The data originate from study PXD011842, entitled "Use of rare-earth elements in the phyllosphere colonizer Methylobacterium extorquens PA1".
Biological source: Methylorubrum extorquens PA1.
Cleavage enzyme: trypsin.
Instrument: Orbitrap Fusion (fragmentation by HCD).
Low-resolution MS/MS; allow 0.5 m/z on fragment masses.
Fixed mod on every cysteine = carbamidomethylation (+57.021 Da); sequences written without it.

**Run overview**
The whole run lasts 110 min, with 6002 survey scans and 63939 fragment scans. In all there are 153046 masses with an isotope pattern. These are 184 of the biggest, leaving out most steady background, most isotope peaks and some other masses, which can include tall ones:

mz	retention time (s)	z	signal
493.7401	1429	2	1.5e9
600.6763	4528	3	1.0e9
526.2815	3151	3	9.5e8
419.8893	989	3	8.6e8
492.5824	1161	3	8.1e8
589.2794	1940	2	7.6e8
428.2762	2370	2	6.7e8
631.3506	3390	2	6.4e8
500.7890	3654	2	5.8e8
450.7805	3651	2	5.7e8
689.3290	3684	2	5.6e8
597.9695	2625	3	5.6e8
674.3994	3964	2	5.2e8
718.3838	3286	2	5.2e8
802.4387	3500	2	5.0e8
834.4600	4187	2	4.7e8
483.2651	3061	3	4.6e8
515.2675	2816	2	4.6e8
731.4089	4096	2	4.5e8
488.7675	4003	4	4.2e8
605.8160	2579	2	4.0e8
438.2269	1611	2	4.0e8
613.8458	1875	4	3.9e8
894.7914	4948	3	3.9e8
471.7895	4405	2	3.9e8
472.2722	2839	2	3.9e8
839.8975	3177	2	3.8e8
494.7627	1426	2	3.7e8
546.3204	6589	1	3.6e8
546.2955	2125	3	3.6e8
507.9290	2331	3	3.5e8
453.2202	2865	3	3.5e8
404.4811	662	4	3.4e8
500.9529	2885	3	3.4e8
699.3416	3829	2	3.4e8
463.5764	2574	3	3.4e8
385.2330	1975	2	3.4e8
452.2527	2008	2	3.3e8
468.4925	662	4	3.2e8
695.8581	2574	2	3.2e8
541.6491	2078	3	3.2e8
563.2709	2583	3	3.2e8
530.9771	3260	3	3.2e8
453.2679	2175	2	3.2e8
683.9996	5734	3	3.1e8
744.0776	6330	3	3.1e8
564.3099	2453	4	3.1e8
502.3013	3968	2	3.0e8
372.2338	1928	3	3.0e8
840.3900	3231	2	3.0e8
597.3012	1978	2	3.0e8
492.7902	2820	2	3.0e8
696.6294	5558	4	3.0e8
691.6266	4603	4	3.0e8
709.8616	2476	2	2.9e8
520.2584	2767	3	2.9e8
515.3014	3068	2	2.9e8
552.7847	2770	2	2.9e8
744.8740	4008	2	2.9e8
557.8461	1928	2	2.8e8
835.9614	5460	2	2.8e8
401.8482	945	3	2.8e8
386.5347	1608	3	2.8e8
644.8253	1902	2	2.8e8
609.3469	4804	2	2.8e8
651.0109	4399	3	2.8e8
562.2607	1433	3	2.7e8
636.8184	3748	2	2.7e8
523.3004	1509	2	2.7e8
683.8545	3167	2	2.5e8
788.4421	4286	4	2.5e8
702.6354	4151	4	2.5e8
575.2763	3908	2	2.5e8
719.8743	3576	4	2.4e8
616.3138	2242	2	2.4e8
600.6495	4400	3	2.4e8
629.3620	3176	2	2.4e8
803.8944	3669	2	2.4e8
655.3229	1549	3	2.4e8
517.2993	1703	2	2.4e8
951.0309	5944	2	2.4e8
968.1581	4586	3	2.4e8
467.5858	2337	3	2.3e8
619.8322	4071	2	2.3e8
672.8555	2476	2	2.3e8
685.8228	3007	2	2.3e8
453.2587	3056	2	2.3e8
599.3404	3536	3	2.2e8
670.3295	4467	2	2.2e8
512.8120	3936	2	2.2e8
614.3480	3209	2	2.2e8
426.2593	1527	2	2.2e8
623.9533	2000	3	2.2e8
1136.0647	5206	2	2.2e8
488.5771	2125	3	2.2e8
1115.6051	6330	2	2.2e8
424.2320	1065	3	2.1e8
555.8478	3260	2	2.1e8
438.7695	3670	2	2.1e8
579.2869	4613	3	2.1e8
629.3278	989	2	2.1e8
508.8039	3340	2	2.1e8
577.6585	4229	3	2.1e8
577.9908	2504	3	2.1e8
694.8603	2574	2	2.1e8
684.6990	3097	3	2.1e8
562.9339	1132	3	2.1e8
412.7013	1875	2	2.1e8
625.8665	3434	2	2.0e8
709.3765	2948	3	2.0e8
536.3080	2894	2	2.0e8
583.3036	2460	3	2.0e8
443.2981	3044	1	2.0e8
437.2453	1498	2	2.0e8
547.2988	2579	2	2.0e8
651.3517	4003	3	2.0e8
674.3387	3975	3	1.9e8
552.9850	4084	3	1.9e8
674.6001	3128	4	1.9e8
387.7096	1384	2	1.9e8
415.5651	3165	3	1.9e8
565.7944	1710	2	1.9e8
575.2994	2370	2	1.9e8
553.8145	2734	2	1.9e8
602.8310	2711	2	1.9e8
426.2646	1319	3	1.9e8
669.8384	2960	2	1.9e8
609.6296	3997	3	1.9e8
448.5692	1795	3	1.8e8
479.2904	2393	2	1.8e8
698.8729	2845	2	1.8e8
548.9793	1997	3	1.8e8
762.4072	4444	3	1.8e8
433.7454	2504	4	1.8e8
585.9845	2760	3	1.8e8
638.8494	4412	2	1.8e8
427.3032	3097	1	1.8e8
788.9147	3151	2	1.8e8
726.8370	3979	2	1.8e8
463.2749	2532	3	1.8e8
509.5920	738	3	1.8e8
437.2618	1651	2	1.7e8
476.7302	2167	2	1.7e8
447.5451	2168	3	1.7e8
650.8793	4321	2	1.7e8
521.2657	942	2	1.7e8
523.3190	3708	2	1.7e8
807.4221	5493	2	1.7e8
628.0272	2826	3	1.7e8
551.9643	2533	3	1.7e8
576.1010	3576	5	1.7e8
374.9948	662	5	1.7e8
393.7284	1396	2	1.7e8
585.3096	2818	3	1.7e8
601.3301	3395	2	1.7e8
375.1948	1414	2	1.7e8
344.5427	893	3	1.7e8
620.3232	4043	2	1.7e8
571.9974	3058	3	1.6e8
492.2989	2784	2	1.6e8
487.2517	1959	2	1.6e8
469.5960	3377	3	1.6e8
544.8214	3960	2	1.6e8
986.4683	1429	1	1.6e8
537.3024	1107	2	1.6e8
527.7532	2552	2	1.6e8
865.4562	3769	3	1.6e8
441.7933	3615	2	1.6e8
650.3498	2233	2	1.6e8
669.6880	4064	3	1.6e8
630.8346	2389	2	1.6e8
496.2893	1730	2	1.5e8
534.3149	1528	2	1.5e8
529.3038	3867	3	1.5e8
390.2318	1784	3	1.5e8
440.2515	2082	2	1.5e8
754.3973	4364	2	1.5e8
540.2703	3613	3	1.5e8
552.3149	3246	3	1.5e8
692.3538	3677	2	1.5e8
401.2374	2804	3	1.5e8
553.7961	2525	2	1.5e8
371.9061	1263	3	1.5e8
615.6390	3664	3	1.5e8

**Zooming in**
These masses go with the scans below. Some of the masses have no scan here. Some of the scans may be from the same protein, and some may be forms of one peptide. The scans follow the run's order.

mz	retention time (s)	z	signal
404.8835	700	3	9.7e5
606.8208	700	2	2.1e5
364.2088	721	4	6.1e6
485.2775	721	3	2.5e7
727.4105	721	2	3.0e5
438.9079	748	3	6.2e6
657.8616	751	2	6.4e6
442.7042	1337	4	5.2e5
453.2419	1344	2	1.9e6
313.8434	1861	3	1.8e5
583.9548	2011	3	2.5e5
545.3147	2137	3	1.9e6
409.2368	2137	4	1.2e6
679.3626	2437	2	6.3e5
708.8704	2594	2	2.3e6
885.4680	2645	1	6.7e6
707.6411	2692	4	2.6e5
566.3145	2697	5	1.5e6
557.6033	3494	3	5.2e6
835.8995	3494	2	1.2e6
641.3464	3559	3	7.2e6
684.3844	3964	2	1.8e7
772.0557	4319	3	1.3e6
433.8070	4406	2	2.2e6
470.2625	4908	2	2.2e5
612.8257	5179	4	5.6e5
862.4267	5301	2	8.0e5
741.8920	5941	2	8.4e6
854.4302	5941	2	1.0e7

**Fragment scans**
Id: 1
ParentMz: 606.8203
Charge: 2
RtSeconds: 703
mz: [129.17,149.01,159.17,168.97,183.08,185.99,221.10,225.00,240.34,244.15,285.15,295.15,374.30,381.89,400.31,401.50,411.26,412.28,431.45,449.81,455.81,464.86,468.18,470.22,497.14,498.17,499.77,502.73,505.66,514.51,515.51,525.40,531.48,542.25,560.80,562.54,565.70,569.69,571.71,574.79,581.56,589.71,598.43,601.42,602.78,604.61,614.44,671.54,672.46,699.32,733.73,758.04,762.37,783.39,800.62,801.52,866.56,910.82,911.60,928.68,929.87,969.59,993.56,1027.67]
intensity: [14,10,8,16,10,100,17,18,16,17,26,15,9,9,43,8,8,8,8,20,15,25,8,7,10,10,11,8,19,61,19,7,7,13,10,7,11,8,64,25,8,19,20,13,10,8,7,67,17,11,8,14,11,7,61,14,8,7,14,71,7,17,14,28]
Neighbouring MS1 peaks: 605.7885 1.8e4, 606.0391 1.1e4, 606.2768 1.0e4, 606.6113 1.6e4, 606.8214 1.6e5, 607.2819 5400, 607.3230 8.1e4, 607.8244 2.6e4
Fragment assignments: 129.17 [y1-H2O] | 185.99 [b2] | 244.15 [y2] | 285.15 [b3] | 400.31 [y3] | 401.50 [y3 iso1] | 464.86 [y8²⁺] | 514.51 [y9²⁺] | 525.40 [b5-NH3] | 542.25 [b5] | 581.56 [b6-H2O] | 614.44 [y5] | 671.54 [y6] | 672.46 [y6 iso1] | 783.39 [y7-NH3] | 800.62 [y7] | 801.52 [y7 iso1] | 911.60 [y8-NH3] | 928.68 [y8] | 929.87 [y8 iso1] | 969.59 [b9] | 1027.67 [y9]
Best hit: GQVQEGVDRPK (prob. 99%)

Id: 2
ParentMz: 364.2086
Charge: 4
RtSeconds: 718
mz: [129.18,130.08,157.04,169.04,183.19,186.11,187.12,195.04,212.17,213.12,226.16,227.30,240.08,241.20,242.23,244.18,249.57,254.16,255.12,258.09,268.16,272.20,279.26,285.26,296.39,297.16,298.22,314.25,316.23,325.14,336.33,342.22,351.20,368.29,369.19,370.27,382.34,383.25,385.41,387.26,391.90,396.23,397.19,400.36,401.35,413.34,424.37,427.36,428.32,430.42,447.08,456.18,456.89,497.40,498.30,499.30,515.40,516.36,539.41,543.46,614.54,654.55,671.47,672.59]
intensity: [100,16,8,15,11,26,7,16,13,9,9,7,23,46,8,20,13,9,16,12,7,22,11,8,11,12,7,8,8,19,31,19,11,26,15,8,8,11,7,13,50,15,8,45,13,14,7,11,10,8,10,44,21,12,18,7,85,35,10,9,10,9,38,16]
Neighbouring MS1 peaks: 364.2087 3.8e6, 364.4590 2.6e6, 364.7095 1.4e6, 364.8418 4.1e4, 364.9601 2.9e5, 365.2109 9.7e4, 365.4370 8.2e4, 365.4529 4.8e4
Relative to scan 1, this peptide measures about 241.18 Da heavier. Shared peaks include scan 1's y2, y3, y5 and y6. Moved by the same mass: scan 1's b2 to 427.36 (b4 here).
Fragment assignments: 129.18 [y1-H2O] | 244.18 [y2] | 336.33 [y6²⁺] | 382.34 [y3-H2O] | 400.36 [y3] | 401.35 [y3 iso1] | 427.36 [b4] | 497.40 [y4-H2O] | 515.40 [y4] | 516.36 [y4 iso1] | 614.54 [y5] | 654.55 [b6 or b12²⁺] | 671.47 [y6] | 672.59 [y6 iso1]
Best hit: IKGQVQEGVDRPK (prob. 99%)

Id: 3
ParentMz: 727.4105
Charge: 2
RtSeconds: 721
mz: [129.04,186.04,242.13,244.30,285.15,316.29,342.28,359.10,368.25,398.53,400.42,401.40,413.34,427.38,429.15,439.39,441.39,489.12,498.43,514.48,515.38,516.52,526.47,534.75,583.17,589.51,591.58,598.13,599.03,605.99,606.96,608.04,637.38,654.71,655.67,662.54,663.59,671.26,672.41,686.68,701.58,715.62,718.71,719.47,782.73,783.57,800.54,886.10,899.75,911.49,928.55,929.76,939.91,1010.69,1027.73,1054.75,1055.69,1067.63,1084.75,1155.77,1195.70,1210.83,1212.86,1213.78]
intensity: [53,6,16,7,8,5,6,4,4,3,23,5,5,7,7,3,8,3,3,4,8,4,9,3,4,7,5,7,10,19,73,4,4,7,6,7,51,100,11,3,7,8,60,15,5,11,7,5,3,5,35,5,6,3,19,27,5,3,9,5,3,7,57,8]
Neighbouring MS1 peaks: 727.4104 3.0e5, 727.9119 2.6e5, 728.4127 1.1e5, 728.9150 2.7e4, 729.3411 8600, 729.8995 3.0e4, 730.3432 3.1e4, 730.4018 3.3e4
The same neutral mass as scan 2, at another charge and at about the same time. Recurring here: scan 2's b4, y2, y3 and y4.
Fragment assignments: 129.04 [y1-H2O] | 242.13 [b2] | 244.30 [y2] | 400.42 [y3] | 401.40 [y3 iso1] | 427.38 [b4] | 514.48 [y9²⁺] | 515.38 [y4] | 526.47 [b5] | 605.99 [b11²⁺] | 606.96 [y11²⁺] | 637.38 [b6-NH3] | 671.26 [y6 or y12²⁺] | 718.71 [precursor-H2O²⁺] | 783.57 [b7] | 800.54 [y7] | 928.55 [y8] | 1010.69 [y9-NH3] | 1027.73 [y9] | 1054.75 [b10] | 1055.69 [b10 iso1] | 1155.77 [y10] | 1195.70 [y11-NH3] | 1210.83 [b11] | 1212.86 [y11] | 1213.78 [y11 iso1]
Best hit: IKGQVQEGVDRPK (prob. 99%)

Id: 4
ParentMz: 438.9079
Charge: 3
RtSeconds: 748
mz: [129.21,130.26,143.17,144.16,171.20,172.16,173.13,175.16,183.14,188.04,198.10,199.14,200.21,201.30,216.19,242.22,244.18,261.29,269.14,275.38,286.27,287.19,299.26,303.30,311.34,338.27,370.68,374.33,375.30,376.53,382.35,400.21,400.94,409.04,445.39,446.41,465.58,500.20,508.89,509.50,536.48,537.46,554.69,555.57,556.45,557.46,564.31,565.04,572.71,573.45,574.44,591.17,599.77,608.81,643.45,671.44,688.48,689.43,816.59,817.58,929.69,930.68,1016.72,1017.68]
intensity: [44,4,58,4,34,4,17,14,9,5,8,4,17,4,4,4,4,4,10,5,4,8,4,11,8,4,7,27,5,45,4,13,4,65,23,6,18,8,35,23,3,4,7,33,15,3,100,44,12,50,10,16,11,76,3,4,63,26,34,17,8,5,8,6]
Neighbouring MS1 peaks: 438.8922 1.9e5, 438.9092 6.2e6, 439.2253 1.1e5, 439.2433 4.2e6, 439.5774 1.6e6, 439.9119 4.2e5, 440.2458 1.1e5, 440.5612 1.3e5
Fragment assignments: 143.17 [a2] | 171.20 [b2] | 175.16 [y1] | 286.27 [y2-NH3] | 287.19 [y5²⁺] | 299.26 [b3] | 303.30 [y2] | 374.33 [y3] | 375.30 [y3 iso1] | 409.04 [y7²⁺] | 445.39 [y4] | 446.41 [y4 iso1] | 465.58 [y8²⁺] | 508.89 [y9²⁺] | 573.45 [y5] | 574.44 [y5 iso1] | 608.81 [y11²⁺] | 671.44 [y6-NH3] | 688.48 [y6] | 689.43 [y6 iso1] | 816.59 [y7] | 817.58 [y7 iso1] | 929.69 [y8] | 930.68 [y8 iso1] | 1016.72 [y9] | 1017.68 [y9 iso1]
Best hit: VAQSIKDQAAQR (prob. 99%)

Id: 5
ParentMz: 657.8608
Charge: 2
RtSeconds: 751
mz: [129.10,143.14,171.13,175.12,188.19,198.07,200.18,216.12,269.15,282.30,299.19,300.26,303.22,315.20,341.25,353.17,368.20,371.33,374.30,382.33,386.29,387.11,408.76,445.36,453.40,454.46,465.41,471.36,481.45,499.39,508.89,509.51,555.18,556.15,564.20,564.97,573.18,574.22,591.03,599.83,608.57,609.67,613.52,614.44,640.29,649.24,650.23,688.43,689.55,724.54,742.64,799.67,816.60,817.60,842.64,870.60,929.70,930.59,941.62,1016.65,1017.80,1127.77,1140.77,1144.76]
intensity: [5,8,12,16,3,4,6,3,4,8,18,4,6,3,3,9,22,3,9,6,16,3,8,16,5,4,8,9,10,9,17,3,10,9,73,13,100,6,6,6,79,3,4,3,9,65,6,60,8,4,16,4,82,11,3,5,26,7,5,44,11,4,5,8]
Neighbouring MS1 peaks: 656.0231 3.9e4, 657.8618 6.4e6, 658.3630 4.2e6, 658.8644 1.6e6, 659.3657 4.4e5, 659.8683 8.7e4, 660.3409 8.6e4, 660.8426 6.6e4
Same neutral mass as scan 4, in a different charge state and at about the same time. The peaks in common include that scan's y6, y7, y7²⁺, y8, y8²⁺, y9, y9²⁺ and y11²⁺.
Fragment assignments: 143.14 [a2] | 171.13 [b2] | 175.12 [y1] | 282.30 [b3-NH3] | 299.19 [b3] | 303.22 [y2] | 368.20 [b4-H2O] | 374.30 [y3] | 386.29 [b4] | 387.11 [b4 iso1] | 408.76 [y7²⁺] | 445.36 [y4] | 465.41 [y8²⁺] | 471.36 [a5 or b9²⁺] | 481.45 [b5-H2O] | 499.39 [b5] | 508.89 [y9²⁺] | 573.18 [y10²⁺ or y5] | 608.57 [y11²⁺] | 649.24 [precursor-H2O²⁺] | 688.43 [y6] | 689.55 [y6 iso1] | 724.54 [b7-H2O] | 742.64 [b7] | 816.60 [y7] | 817.60 [y7 iso1] | 842.64 [a8] | 870.60 [b8] | 929.70 [y8] | 930.59 [y8 iso1] | 941.62 [b9] | 1016.65 [y9] | 1017.80 [y9 iso1] | 1127.77 [y10-NH3] | 1140.77 [b11] | 1144.76 [y10]
Best hit: VAQSIKDQAAQR (prob. 99%)

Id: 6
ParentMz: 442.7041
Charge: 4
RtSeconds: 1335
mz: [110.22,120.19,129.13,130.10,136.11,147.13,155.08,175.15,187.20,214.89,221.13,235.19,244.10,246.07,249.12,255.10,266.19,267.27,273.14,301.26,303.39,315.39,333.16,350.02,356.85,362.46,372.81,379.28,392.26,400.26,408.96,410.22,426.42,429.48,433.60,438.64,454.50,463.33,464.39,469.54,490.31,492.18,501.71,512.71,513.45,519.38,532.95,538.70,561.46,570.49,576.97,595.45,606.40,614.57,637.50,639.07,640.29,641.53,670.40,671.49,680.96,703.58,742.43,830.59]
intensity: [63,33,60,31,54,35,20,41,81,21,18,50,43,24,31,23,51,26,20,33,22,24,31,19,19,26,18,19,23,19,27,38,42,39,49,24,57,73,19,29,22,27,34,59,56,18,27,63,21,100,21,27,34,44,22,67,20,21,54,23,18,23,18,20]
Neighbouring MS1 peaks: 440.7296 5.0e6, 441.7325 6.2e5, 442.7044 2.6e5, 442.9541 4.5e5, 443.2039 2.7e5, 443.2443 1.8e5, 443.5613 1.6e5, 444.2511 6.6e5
Fragment assignments: 110.22 [Imm-H] | 120.19 [Imm-F] | 175.15 [y1] | 246.07 [y2] | 266.19 [b2] | 315.39 [b5²⁺] | 333.16 [y3] | 372.81 [b6²⁺] | 426.42 [y10³⁺] | 469.54 [y7²⁺ or y11³⁺] | 492.18 [b4] | 501.71 [y12³⁺] | 512.71 [y8²⁺] | 570.49 [y9²⁺] | 595.45 [y5] | 639.07 [y10²⁺] | 703.58 [y11²⁺]
Best hit: HQPEHDSWRFDSAR (prob. 99%)

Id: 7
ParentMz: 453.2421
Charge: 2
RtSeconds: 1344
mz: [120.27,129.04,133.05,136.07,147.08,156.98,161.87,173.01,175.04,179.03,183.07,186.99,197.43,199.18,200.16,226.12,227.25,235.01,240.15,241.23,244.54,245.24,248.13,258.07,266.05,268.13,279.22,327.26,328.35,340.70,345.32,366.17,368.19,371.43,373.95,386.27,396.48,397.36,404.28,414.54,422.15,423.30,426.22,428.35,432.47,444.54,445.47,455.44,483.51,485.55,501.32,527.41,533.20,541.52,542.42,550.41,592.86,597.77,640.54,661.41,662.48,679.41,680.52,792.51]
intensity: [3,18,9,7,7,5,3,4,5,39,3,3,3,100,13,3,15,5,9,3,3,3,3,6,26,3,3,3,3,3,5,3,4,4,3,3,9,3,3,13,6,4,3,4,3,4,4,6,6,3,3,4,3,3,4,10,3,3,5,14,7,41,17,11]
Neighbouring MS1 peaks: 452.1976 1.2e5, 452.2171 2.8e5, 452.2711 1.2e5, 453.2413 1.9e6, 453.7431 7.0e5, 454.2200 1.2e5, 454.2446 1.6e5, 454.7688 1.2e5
Fragment assignments: 179.03 [y1] | 199.18 [a2] | 227.25 [b2] | 248.13 [y2-H2O] | 266.05 [y2] | 404.28 [y4-H2O] | 422.15 [y4] | 541.52 [b5] | 550.41 [y5] | 640.54 [b6] | 661.41 [y6-H2O] | 679.41 [y6] | 680.52 [y6 iso1] | 792.51 [y7]
Best hit: LIEKGVSC (prob. 99%)

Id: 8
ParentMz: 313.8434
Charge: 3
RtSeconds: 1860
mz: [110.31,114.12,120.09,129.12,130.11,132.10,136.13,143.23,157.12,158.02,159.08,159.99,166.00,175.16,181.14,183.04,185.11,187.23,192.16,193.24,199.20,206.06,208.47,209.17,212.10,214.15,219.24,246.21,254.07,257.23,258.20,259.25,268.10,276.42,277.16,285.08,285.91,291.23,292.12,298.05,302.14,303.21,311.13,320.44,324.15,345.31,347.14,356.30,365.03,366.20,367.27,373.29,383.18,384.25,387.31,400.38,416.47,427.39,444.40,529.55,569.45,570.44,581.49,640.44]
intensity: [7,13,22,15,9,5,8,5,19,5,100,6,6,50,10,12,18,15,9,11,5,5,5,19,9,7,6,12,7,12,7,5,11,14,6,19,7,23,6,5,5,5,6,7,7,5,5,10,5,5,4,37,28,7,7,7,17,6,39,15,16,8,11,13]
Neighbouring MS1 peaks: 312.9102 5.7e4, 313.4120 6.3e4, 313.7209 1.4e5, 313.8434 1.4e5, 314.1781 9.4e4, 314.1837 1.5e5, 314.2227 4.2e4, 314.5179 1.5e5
Fragment assignments: 159.08 [Imm-W] | 175.16 [y1] | 187.23 [b2] | 192.16 [y3²⁺] | 246.21 [y2] | 285.08 [y4²⁺ or y7³⁺] | 383.18 [b7²⁺ or y3] | 569.45 [y4] | 570.44 [y4 iso1] | 640.44 [y5]
Best hit: SVLAWHAR (prob. 90%)

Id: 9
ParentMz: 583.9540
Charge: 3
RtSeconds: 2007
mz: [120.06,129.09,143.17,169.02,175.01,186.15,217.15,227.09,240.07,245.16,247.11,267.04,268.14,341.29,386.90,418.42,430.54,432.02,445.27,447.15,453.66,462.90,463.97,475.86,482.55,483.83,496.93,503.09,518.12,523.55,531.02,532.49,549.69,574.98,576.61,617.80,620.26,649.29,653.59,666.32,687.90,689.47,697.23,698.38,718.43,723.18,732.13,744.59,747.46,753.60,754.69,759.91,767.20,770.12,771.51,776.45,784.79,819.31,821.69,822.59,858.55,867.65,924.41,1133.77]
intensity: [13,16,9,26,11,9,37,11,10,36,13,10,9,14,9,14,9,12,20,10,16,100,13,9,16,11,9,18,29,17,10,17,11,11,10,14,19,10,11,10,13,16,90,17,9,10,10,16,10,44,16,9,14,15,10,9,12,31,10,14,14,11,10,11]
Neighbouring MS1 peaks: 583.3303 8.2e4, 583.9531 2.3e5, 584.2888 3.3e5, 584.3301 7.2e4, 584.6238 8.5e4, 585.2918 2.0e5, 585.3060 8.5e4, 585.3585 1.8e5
Fragment assignments: 175.01 [y1] | 217.15 [a2] | 227.09 [b2-H2O] | 245.16 [b2] | 445.27 [b4] | 617.80 [y11²⁺] | 620.26 [b11²⁺] | 653.59 [y12²⁺] | 697.23 [y13²⁺] | 753.60 [y14²⁺] | 819.31 [y15²⁺]
Best hit: LMISATEHPCVAAGHR (prob. 80%); or something else (prob. 20%)

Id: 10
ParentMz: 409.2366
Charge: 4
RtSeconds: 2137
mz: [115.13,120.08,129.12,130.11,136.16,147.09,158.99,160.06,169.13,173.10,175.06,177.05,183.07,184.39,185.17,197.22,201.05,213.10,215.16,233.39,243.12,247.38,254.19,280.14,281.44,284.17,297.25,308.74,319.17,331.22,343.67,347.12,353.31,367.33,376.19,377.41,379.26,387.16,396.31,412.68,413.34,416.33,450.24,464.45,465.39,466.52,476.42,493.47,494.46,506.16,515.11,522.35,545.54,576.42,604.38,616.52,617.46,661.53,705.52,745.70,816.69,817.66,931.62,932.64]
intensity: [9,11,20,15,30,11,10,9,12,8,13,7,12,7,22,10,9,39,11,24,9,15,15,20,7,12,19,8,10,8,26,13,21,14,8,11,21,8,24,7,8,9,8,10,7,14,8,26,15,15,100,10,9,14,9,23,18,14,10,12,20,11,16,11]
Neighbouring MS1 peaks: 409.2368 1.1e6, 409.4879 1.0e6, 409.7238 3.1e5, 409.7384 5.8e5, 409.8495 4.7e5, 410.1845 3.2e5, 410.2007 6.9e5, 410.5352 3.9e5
Fragment assignments: 147.09 [y1] | 247.38 [b5²⁺] | 297.25 [b3] | 308.74 [y5²⁺] | 396.31 [b4] | 416.33 [y3] | 466.52 [y8²⁺] | 476.42 [b5-NH3] | 493.47 [b5] | 515.11 [y9²⁺] | 545.54 [y4 or b11²⁺] | 616.52 [y5] | 816.69 [y7] | 817.66 [y7 iso1] | 931.62 [y8] | 932.64 [y8 iso1]
Best hit: AKPVPIPDAEAERIK (prob. 99%)

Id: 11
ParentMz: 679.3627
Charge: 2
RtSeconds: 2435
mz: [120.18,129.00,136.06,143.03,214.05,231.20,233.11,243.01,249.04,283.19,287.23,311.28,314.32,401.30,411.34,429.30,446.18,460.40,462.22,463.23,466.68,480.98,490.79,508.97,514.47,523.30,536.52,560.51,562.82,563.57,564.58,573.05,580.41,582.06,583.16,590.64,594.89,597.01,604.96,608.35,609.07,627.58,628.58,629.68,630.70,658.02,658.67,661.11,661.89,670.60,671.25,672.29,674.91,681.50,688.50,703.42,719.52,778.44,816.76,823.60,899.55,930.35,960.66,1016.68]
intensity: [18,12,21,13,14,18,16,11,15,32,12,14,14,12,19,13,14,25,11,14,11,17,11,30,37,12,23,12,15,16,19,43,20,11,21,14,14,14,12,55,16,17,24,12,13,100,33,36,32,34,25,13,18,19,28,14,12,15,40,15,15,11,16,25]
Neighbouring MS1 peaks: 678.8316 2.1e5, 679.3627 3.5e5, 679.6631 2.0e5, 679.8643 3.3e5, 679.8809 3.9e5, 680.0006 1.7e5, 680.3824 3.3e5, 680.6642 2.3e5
Against scan 5, the neutral mass is about 43.00 Da heavier. Recurring here: that scan's y6, y7, y9, y9²⁺ and y11²⁺. Moved by the same mass: scan 5's b4 to 429.30.
Fragment assignments: 143.03 [b1] | 314.32 [a3] | 401.30 [a4] | 411.34 [b4-H2O] | 429.30 [b4] | 508.97 [y9²⁺] | 514.47 [a5] | 573.05 [y10²⁺] | 608.35 [y11²⁺] | 688.50 [y6] | 816.76 [y7] | 1016.68 [y9]
Best hit: [Carbamyl]-VAQSIKDQAAQR (prob. 85%); or something else (prob. 15%)

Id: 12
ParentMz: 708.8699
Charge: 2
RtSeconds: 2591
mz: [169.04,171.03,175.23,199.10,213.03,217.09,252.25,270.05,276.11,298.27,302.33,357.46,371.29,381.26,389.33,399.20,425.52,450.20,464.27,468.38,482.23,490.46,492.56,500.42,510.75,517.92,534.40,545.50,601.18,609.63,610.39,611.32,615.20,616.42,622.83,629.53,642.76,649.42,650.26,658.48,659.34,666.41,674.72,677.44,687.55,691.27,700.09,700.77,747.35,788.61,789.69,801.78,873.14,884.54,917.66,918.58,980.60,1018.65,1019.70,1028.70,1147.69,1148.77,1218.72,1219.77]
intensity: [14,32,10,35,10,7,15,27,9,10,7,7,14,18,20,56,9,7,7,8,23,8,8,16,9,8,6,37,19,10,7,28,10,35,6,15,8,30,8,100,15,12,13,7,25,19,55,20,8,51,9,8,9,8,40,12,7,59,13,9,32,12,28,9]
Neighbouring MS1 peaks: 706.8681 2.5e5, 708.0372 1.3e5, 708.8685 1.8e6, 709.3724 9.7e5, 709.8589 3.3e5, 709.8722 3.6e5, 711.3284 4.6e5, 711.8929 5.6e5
Fragment assignments: 171.03 [a2] | 175.23 [y1] | 199.10 [b2] | 252.25 [b3-H2O] | 270.05 [b3] | 276.11 [y2] | 371.29 [a4 or y3-H2O] | 381.26 [b4-H2O] | 389.33 [y3] | 399.20 [b4] | 482.23 [b5-H2O] | 500.42 [b5] | 545.50 [y5] | 611.32 [b6-H2O] | 616.42 [y6] | 629.53 [b6] | 658.48 [y13²⁺] | 687.55 [y7] | 700.09 [precursor-H2O²⁺] | 700.77 [precursor-NH3²⁺] | 788.61 [y8] | 789.69 [y8 iso1] | 917.66 [y9] | 918.58 [y9 iso1] | 1018.65 [y10] | 1019.70 [y10 iso1] | 1028.70 [b11] | 1147.69 [y11] | 1148.77 [y11 iso1] | 1218.72 [y12] | 1219.77 [y12 iso1]
Best hit: TPAETETAAGVLTR (prob. 99%)

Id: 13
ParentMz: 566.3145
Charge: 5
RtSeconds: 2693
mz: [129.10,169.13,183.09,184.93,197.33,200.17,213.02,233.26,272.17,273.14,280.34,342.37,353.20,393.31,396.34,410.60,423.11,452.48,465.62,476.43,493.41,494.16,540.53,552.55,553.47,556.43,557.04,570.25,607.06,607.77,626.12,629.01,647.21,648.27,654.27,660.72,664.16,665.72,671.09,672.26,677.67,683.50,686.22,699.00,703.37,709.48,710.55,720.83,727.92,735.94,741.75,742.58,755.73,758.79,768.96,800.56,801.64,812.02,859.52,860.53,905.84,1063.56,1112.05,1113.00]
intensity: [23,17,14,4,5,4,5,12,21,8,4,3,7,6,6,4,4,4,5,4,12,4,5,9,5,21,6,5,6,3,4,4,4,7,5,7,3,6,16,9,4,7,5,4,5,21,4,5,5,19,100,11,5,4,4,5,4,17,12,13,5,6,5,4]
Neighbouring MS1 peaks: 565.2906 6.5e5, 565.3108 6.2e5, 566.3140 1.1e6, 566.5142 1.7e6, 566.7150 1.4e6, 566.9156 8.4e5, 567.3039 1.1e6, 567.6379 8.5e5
Fragment assignments: 129.10 [y1-H2O] | 183.09 [b2-NH3] | 200.17 [b2] | 396.34 [b4] | 493.41 [b5] | 703.37 [b7] | 709.48 [y19³⁺] | 741.75 [y20³⁺]
Best hit: AKPVPIPDAEAERIKGQVQEGVDRPK (prob. 90%)

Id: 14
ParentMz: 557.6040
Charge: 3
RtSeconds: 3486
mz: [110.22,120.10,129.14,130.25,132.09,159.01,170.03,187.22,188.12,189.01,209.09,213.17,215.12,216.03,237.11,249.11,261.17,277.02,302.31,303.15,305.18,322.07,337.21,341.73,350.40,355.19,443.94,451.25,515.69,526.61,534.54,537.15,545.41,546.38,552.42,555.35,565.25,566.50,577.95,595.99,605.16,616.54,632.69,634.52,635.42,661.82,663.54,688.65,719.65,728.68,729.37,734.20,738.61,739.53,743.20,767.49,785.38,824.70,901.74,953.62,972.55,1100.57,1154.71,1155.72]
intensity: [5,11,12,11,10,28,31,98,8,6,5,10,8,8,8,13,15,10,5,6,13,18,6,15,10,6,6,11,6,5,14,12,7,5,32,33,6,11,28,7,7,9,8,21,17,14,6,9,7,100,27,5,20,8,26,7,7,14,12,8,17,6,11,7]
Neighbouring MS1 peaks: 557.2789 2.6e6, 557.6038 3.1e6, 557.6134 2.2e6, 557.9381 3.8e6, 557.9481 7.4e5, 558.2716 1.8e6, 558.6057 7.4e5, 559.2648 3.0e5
Fragment assignments: 110.22 [Imm-H] | 120.10 [Imm-F] | 129.14 [y1-H2O] | 261.17 [y2] | 350.40 [b5²⁺ or b2] | 451.25 [y7²⁺] | 537.15 [y4] | 555.35 [y9²⁺] | 595.99 [y10-H2O²⁺] | 605.16 [y10²⁺] | 661.82 [y11²⁺] | 738.61 [y6] | 739.53 [y6 iso1] | 743.20 [y12²⁺] | 901.74 [y7] | 972.55 [y8]
Best hit: WYIVHAYSNFENK (prob. 99%)

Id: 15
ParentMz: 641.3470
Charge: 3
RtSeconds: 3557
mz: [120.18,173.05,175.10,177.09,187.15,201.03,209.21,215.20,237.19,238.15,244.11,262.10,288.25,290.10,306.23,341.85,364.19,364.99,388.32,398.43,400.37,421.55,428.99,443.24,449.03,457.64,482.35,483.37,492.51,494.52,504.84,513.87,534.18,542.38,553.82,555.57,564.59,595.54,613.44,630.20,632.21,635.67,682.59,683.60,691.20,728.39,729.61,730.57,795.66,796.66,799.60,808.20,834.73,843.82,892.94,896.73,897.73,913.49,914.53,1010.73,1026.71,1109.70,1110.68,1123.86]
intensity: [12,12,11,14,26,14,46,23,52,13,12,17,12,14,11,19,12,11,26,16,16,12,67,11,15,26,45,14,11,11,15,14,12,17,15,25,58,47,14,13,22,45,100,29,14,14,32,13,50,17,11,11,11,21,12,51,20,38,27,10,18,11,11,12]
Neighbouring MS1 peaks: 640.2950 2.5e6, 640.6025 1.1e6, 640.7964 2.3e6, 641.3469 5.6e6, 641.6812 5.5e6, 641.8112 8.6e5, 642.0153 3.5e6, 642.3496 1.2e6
Fragment assignments: 209.21 [a2] | 237.19 [b2] | 288.25 [y2] | 341.85 [y6²⁺] | 398.43 [y7²⁺] | 400.37 [b8²⁺] | 428.99 [b9²⁺] | 457.64 [b10²⁺] | 482.35 [y4] | 483.37 [y4 iso1] | 513.87 [b11²⁺] | 534.18 [y10²⁺] | 542.38 [b5] | 555.57 [b12-H2O²⁺] | 564.59 [b12²⁺] | 595.54 [y5] | 613.44 [b6] | 635.67 [precursor-H2O³⁺] | 682.59 [y6] | 683.60 [y6 iso1] | 691.20 [y14²⁺] | 795.66 [y7] | 796.66 [y7 iso1] | 808.20 [y16²⁺] | 834.73 [y17-H2O²⁺] | 843.82 [y17²⁺] | 896.73 [y8] | 897.73 [y8 iso1] | 913.49 [b10] | 914.53 [b10 iso1] | 1026.71 [b11] | 1109.70 [b12-H2O] | 1123.86 [y11]
Best hit: HVAYAADAGGLTISLGHLR (prob. 99%)

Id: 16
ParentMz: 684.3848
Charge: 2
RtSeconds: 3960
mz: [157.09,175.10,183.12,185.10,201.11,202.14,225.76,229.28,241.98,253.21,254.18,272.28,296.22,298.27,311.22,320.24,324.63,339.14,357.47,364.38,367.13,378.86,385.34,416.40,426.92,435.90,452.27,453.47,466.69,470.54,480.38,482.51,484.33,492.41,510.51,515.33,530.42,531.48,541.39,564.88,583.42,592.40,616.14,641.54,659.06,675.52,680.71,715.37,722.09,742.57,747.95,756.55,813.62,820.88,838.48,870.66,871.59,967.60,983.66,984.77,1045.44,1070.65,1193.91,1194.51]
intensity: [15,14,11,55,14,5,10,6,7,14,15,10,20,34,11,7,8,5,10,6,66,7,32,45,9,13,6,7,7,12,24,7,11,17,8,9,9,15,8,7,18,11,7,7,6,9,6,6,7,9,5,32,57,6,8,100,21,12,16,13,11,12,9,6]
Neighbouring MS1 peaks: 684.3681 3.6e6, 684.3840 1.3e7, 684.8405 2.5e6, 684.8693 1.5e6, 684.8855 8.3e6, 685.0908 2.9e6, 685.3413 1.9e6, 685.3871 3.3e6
Fragment assignments: 157.09 [a2 or y1-H2O] | 175.10 [y1] | 185.10 [b2] | 298.27 [b3] | 357.47 [a4] | 378.86 [y7²⁺] | 385.34 [b4] | 416.40 [y4] | 435.90 [y9²⁺] | 470.54 [a5] | 480.38 [b5-H2O] | 492.41 [y10²⁺] | 531.48 [y5] | 592.40 [y12²⁺] | 641.54 [y6-H2O] | 675.52 [precursor-H2O²⁺] | 756.55 [y7] | 813.62 [y8] | 870.66 [y9] | 871.59 [y9 iso1] | 983.66 [y10] | 1070.65 [y11] | 1193.91 [b13]
Best hit: ALLSLGGPQN[Deamidated]GAIR (prob. 98%)

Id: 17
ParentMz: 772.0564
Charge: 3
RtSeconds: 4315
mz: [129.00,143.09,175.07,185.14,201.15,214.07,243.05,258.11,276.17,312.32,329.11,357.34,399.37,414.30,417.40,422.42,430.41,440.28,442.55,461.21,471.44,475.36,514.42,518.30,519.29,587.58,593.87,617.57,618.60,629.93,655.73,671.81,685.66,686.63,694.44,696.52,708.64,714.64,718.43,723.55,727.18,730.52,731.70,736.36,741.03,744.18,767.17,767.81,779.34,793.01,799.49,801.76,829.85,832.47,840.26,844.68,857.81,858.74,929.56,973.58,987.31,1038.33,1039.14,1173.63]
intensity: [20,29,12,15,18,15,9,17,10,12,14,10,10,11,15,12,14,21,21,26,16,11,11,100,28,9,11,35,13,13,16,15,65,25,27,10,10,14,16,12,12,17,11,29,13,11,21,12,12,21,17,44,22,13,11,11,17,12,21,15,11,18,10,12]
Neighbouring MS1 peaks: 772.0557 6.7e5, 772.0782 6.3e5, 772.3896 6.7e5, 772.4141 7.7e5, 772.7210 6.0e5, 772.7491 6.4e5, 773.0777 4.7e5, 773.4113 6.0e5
Fragment assignments: 143.09 [b2] | 175.07 [y1] | 214.07 [b3] | 475.36 [y3] | 685.66 [y11²⁺] | 801.76 [y13²⁺] | 857.81 [y14²⁺] | 973.58 [y7] | 1173.63 [y9]
Best hit: AAAEDAALMTPVTVELQQHYR (prob. 99%)

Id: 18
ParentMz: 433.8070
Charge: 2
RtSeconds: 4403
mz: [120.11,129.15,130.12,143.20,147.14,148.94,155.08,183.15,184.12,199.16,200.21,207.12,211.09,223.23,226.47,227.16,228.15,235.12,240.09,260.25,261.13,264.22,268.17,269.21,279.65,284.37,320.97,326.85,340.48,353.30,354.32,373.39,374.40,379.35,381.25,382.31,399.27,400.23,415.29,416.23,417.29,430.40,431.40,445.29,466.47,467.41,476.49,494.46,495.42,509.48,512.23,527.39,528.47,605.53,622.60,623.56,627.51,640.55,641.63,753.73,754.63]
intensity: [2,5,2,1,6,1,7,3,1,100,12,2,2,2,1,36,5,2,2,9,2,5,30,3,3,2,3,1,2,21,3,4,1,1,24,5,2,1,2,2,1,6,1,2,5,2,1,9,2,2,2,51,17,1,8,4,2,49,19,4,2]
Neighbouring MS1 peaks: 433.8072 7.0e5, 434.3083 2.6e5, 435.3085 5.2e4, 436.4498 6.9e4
Fragment assignments: 129.15 [y1-H2O] | 147.14 [y1] | 199.16 [a2] | 227.16 [b2] | 260.25 [y2] | 264.22 [y5²⁺] | 320.97 [y6²⁺] | 373.39 [y3] | 374.40 [y3 iso1] | 430.40 [y4] | 431.40 [y4 iso1] | 466.47 [a5] | 494.46 [b5] | 495.42 [b5 iso1] | 527.39 [y5] | 528.47 [y5 iso1] | 640.55 [y6] | 641.63 [y6 iso1] | 753.73 [y7] | 754.63 [y7 iso1]
Best hit: LILPGLIK (prob. 99%)

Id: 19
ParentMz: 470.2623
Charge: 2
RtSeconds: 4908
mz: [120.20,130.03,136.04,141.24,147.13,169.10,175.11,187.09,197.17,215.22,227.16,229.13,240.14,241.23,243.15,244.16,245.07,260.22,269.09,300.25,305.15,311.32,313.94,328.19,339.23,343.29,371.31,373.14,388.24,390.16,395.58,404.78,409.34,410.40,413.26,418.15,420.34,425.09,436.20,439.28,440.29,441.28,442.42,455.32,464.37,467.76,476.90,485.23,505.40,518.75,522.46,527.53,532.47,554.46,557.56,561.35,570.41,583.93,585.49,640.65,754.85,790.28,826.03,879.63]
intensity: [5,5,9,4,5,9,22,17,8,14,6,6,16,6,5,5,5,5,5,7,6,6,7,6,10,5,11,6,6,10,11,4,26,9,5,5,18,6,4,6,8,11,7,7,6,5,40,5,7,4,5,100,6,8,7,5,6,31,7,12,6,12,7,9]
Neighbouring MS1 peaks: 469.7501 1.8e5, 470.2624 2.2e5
Fragment assignments: 169.10 [b2-H2O] | 175.11 [y1] | 187.09 [b2] | 229.13 [y2-NH3] | 300.25 [b3] | 371.31 [b4]
Best hit: SVLAWHAR (prob. 55%); or something else (prob. 45%)

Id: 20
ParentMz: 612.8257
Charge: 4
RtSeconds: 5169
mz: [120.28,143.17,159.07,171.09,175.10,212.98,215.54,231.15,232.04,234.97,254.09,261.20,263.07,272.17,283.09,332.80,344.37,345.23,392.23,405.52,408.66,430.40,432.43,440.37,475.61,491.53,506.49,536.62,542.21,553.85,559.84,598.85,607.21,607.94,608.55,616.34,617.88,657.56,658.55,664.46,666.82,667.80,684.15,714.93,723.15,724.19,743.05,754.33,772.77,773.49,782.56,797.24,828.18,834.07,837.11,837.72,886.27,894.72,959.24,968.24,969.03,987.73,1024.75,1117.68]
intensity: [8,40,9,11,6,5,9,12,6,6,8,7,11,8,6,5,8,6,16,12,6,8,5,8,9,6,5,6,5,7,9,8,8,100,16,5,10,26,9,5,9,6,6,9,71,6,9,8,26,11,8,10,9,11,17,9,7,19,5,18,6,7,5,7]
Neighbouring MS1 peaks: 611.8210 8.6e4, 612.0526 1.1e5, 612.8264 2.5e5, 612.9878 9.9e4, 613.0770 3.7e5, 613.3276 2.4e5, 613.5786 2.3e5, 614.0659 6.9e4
Fragment assignments: 120.28 [Imm-F] | 143.17 [a2] | 171.09 [b2] | 175.10 [y1] | 254.09 [b3-H2O] | 272.17 [b3] | 430.40 [y3] | 542.21 [y4-NH3] | 598.85 [y10-H2O²⁺] | 607.94 [y10²⁺] | 617.88 [b11²⁺] | 657.56 [y11²⁺ or b12-H2O²⁺] | 666.82 [b12²⁺] | 723.15 [y12²⁺] | 772.77 [y13²⁺ or b14-H2O²⁺] | 828.18 [y14-H2O²⁺] | 894.72 [y15²⁺] | 968.24 [y16²⁺] | 1024.75 [y17²⁺] | 1117.68 [y9]
Best hit: GLTELFDEVMVPTEKVTEVRR (prob. 99%)

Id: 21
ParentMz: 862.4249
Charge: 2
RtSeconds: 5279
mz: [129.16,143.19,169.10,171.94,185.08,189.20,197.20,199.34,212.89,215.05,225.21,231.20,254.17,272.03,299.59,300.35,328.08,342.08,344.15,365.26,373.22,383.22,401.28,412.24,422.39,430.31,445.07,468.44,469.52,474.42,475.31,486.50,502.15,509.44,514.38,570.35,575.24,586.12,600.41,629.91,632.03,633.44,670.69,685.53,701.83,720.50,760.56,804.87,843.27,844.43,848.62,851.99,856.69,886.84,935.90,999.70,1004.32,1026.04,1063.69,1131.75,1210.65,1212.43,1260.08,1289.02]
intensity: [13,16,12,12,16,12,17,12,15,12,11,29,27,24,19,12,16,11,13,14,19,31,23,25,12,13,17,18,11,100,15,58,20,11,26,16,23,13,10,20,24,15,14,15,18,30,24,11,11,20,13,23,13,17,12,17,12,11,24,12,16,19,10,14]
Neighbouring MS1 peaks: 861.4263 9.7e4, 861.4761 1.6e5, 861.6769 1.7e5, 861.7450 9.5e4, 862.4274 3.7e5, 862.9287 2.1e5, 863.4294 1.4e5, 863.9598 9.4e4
Fragment assignments: 129.16 [y1-H2O] | 143.19 [a2] | 254.17 [b3-H2O] | 373.22 [a4] | 383.22 [b4-H2O] | 401.28 [b4] | 474.42 [y4] | 475.31 [y4 iso1] | 486.50 [a5] | 514.38 [b5] | 633.44 [a6] | 720.50 [y6] | 1063.69 [y9] | 1210.65 [y10]
Best hit: GLTELFDEVM[Oxidation]VPTEK (prob. 90%)

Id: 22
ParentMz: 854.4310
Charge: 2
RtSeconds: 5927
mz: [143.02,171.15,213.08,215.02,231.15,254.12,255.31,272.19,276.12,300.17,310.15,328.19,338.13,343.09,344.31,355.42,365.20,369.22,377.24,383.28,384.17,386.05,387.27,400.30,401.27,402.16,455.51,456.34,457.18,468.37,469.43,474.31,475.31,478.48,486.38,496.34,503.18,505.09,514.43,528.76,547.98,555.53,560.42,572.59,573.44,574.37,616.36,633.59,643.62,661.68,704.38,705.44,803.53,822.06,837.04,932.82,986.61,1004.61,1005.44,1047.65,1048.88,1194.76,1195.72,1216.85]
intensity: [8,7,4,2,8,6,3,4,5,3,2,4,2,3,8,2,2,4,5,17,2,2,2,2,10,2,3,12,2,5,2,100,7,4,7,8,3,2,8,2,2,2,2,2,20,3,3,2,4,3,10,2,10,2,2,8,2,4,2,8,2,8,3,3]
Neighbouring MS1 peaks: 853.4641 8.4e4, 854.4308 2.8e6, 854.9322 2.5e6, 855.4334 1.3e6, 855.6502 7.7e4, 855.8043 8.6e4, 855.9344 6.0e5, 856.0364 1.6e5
Relative to scan 21, the neutral mass is about 15.99 Da lighter. Recurring here: that scan's b4, b5 and y4. Moved by the same mass: that scan's y6 to 704.38, y9 to 1047.65, y10 to 1194.76.
Fragment assignments: 171.15 [b2] | 254.12 [b3-H2O] | 272.19 [b3] | 276.12 [y2] | 377.24 [y3] | 383.28 [b4-H2O] | 384.17 [b4-H2O iso1] | 401.27 [b4] | 402.16 [b4 iso1] | 456.34 [y4-H2O] | 457.18 [y4-H2O iso1] | 474.31 [y4] | 475.31 [y4 iso1] | 486.38 [a5] | 496.34 [b5-H2O] | 514.43 [b5] | 555.53 [y5-H2O] | 573.44 [y5] | 574.37 [y5 iso1] | 633.59 [a6] | 704.38 [y6] | 705.44 [y6 iso1] | 803.53 [y7] | 932.82 [y8] | 986.61 [b9-H2O] | 1004.61 [b9] | 1005.44 [b9 iso1] | 1047.65 [y9] | 1194.76 [y10] | 1195.72 [y10 iso1]
Best hit: GLTELFDEVMVPTEK (prob. 99%)

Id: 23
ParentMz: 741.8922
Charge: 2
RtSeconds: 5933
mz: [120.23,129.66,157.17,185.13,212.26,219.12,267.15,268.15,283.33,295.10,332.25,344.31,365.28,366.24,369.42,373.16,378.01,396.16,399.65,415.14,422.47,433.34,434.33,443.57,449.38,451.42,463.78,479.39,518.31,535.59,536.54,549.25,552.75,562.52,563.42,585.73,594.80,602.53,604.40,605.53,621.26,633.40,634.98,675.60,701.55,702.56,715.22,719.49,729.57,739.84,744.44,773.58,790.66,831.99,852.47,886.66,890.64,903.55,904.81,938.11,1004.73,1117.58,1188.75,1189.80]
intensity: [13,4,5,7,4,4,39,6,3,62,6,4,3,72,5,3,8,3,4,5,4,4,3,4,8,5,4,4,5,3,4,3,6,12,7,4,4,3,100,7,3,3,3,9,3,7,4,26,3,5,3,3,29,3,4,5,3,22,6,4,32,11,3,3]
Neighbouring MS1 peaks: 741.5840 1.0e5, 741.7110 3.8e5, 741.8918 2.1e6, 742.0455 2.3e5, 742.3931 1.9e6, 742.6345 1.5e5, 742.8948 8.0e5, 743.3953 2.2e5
Fragment assignments: 157.17 [y1-H2O] | 267.15 [a2] | 295.10 [b2] | 366.24 [b3] | 451.42 [a4] | 479.39 [b4] | 562.52 [b5-H2O] | 604.40 [y5] | 605.53 [y5 iso1] | 675.60 [b6-H2O] | 701.55 [y6-H2O] | 719.49 [y6] | 790.66 [y7] | 903.55 [y8] | 1004.73 [y9] | 1117.58 [y10] | 1188.75 [y11]
Best hit: FFALTLADPFQGR (prob. 99%)

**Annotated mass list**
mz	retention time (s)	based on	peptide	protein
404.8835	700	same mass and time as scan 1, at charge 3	GQVQEGVDRPK	nusG
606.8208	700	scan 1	GQVQEGVDRPK	nusG
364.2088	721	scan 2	IKGQVQEGVDRPK	nusG
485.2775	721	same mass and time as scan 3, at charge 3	IKGQVQEGVDRPK	nusG
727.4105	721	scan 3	IKGQVQEGVDRPK	nusG
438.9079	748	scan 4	VAQSIKDQAAQR	nusG
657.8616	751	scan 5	VAQSIKDQAAQR	nusG
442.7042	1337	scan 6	HQPEHDSWRFDSAR	Tungsten-containing formylmethanofuran dehydrogenase, subunit B (A0ABF7PFG9)
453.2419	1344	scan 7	LIEKGVSC	Tungsten-containing formylmethanofuran dehydrogenase, subunit B (A0ABF7PFG9)
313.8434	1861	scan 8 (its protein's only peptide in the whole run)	SVLAWHAR	NAD(+) diphosphatase (A0A2N9AJF5) (rests on one peptide)
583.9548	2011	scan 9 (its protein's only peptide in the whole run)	LMISATEHPCVAAGHR (uncertain)	Cysteine desulfurase (A0AAX3WC98), if the peptide is right (rests on one peptide)
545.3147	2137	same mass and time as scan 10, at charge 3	AKPVPIPDAEAERIK	nusG
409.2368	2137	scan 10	AKPVPIPDAEAERIK	nusG
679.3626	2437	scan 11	[Carbamyl]-VAQSIKDQAAQR	nusG
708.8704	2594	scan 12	TPAETETAAGVLTR	Tungsten-containing formylmethanofuran dehydrogenase, subunit B (A0ABF7PFG9)
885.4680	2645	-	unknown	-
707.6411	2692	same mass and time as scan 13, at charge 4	AKPVPIPDAEAERIKGQVQEGVDRPK	nusG
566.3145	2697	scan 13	AKPVPIPDAEAERIKGQVQEGVDRPK	nusG
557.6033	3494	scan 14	WYIVHAYSNFENK	nusG
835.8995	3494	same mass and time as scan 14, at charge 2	WYIVHAYSNFENK	nusG
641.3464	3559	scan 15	HVAYAADAGGLTISLGHLR	Tungsten-containing formylmethanofuran dehydrogenase, subunit B (A0ABF7PFG9)
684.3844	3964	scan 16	ALLSLGGPQN[Deamidated]GAIR	Tungsten-containing formylmethanofuran dehydrogenase, subunit B (A0ABF7PFG9)
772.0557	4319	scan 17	AAAEDAALMTPVTVELQQHYR	Alpha/beta hydrolase (A0AAX3WH99)
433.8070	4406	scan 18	LILPGLIK	Alpha/beta hydrolase (A0AAX3WH99)
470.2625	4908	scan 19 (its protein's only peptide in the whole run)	SVLAWHAR (uncertain)	NAD(+) diphosphatase (A0A2N9AJF5), if the peptide is right (rests on one peptide)
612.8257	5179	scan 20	GLTELFDEVMVPTEKVTEVRR	nusG
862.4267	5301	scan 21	GLTELFDEVM[Oxidation]VPTEK	nusG
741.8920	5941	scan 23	FFALTLADPFQGR	Tungsten-containing formylmethanofuran dehydrogenase, subunit B (A0ABF7PFG9)
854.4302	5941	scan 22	GLTELFDEVMVPTEK	nusG

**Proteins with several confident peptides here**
- Scans 1, 2, 3, 4, 5, 10, 11, 13, 14, 20, 21 and 22: 8 peptides of Transcription termination/antitermination protein NusG (nusG, A0A1S1P0P0, Methylorubrum extorquens). These scans cover residues 5-50 and 94-119 of its 177 residues.
- Scans 6, 7, 12, 15, 16 and 23: 6 peptides of Tungsten-containing formylmethanofuran dehydrogenase, subunit B (Mext_1827, A0ABF7PFG9, Methylorubrum extorquens). These scans cover residues 122-154, 210-222, 243-256, 337-350 and 355-362 of its 362 residues.
- Scans 17 and 18: 2 peptides of Alpha/beta hydrolase (KEC54_00270, A0AAX3WH99, Methylorubrum extorquens). These scans cover residues 207-214 and 243-263 of its 332 residues.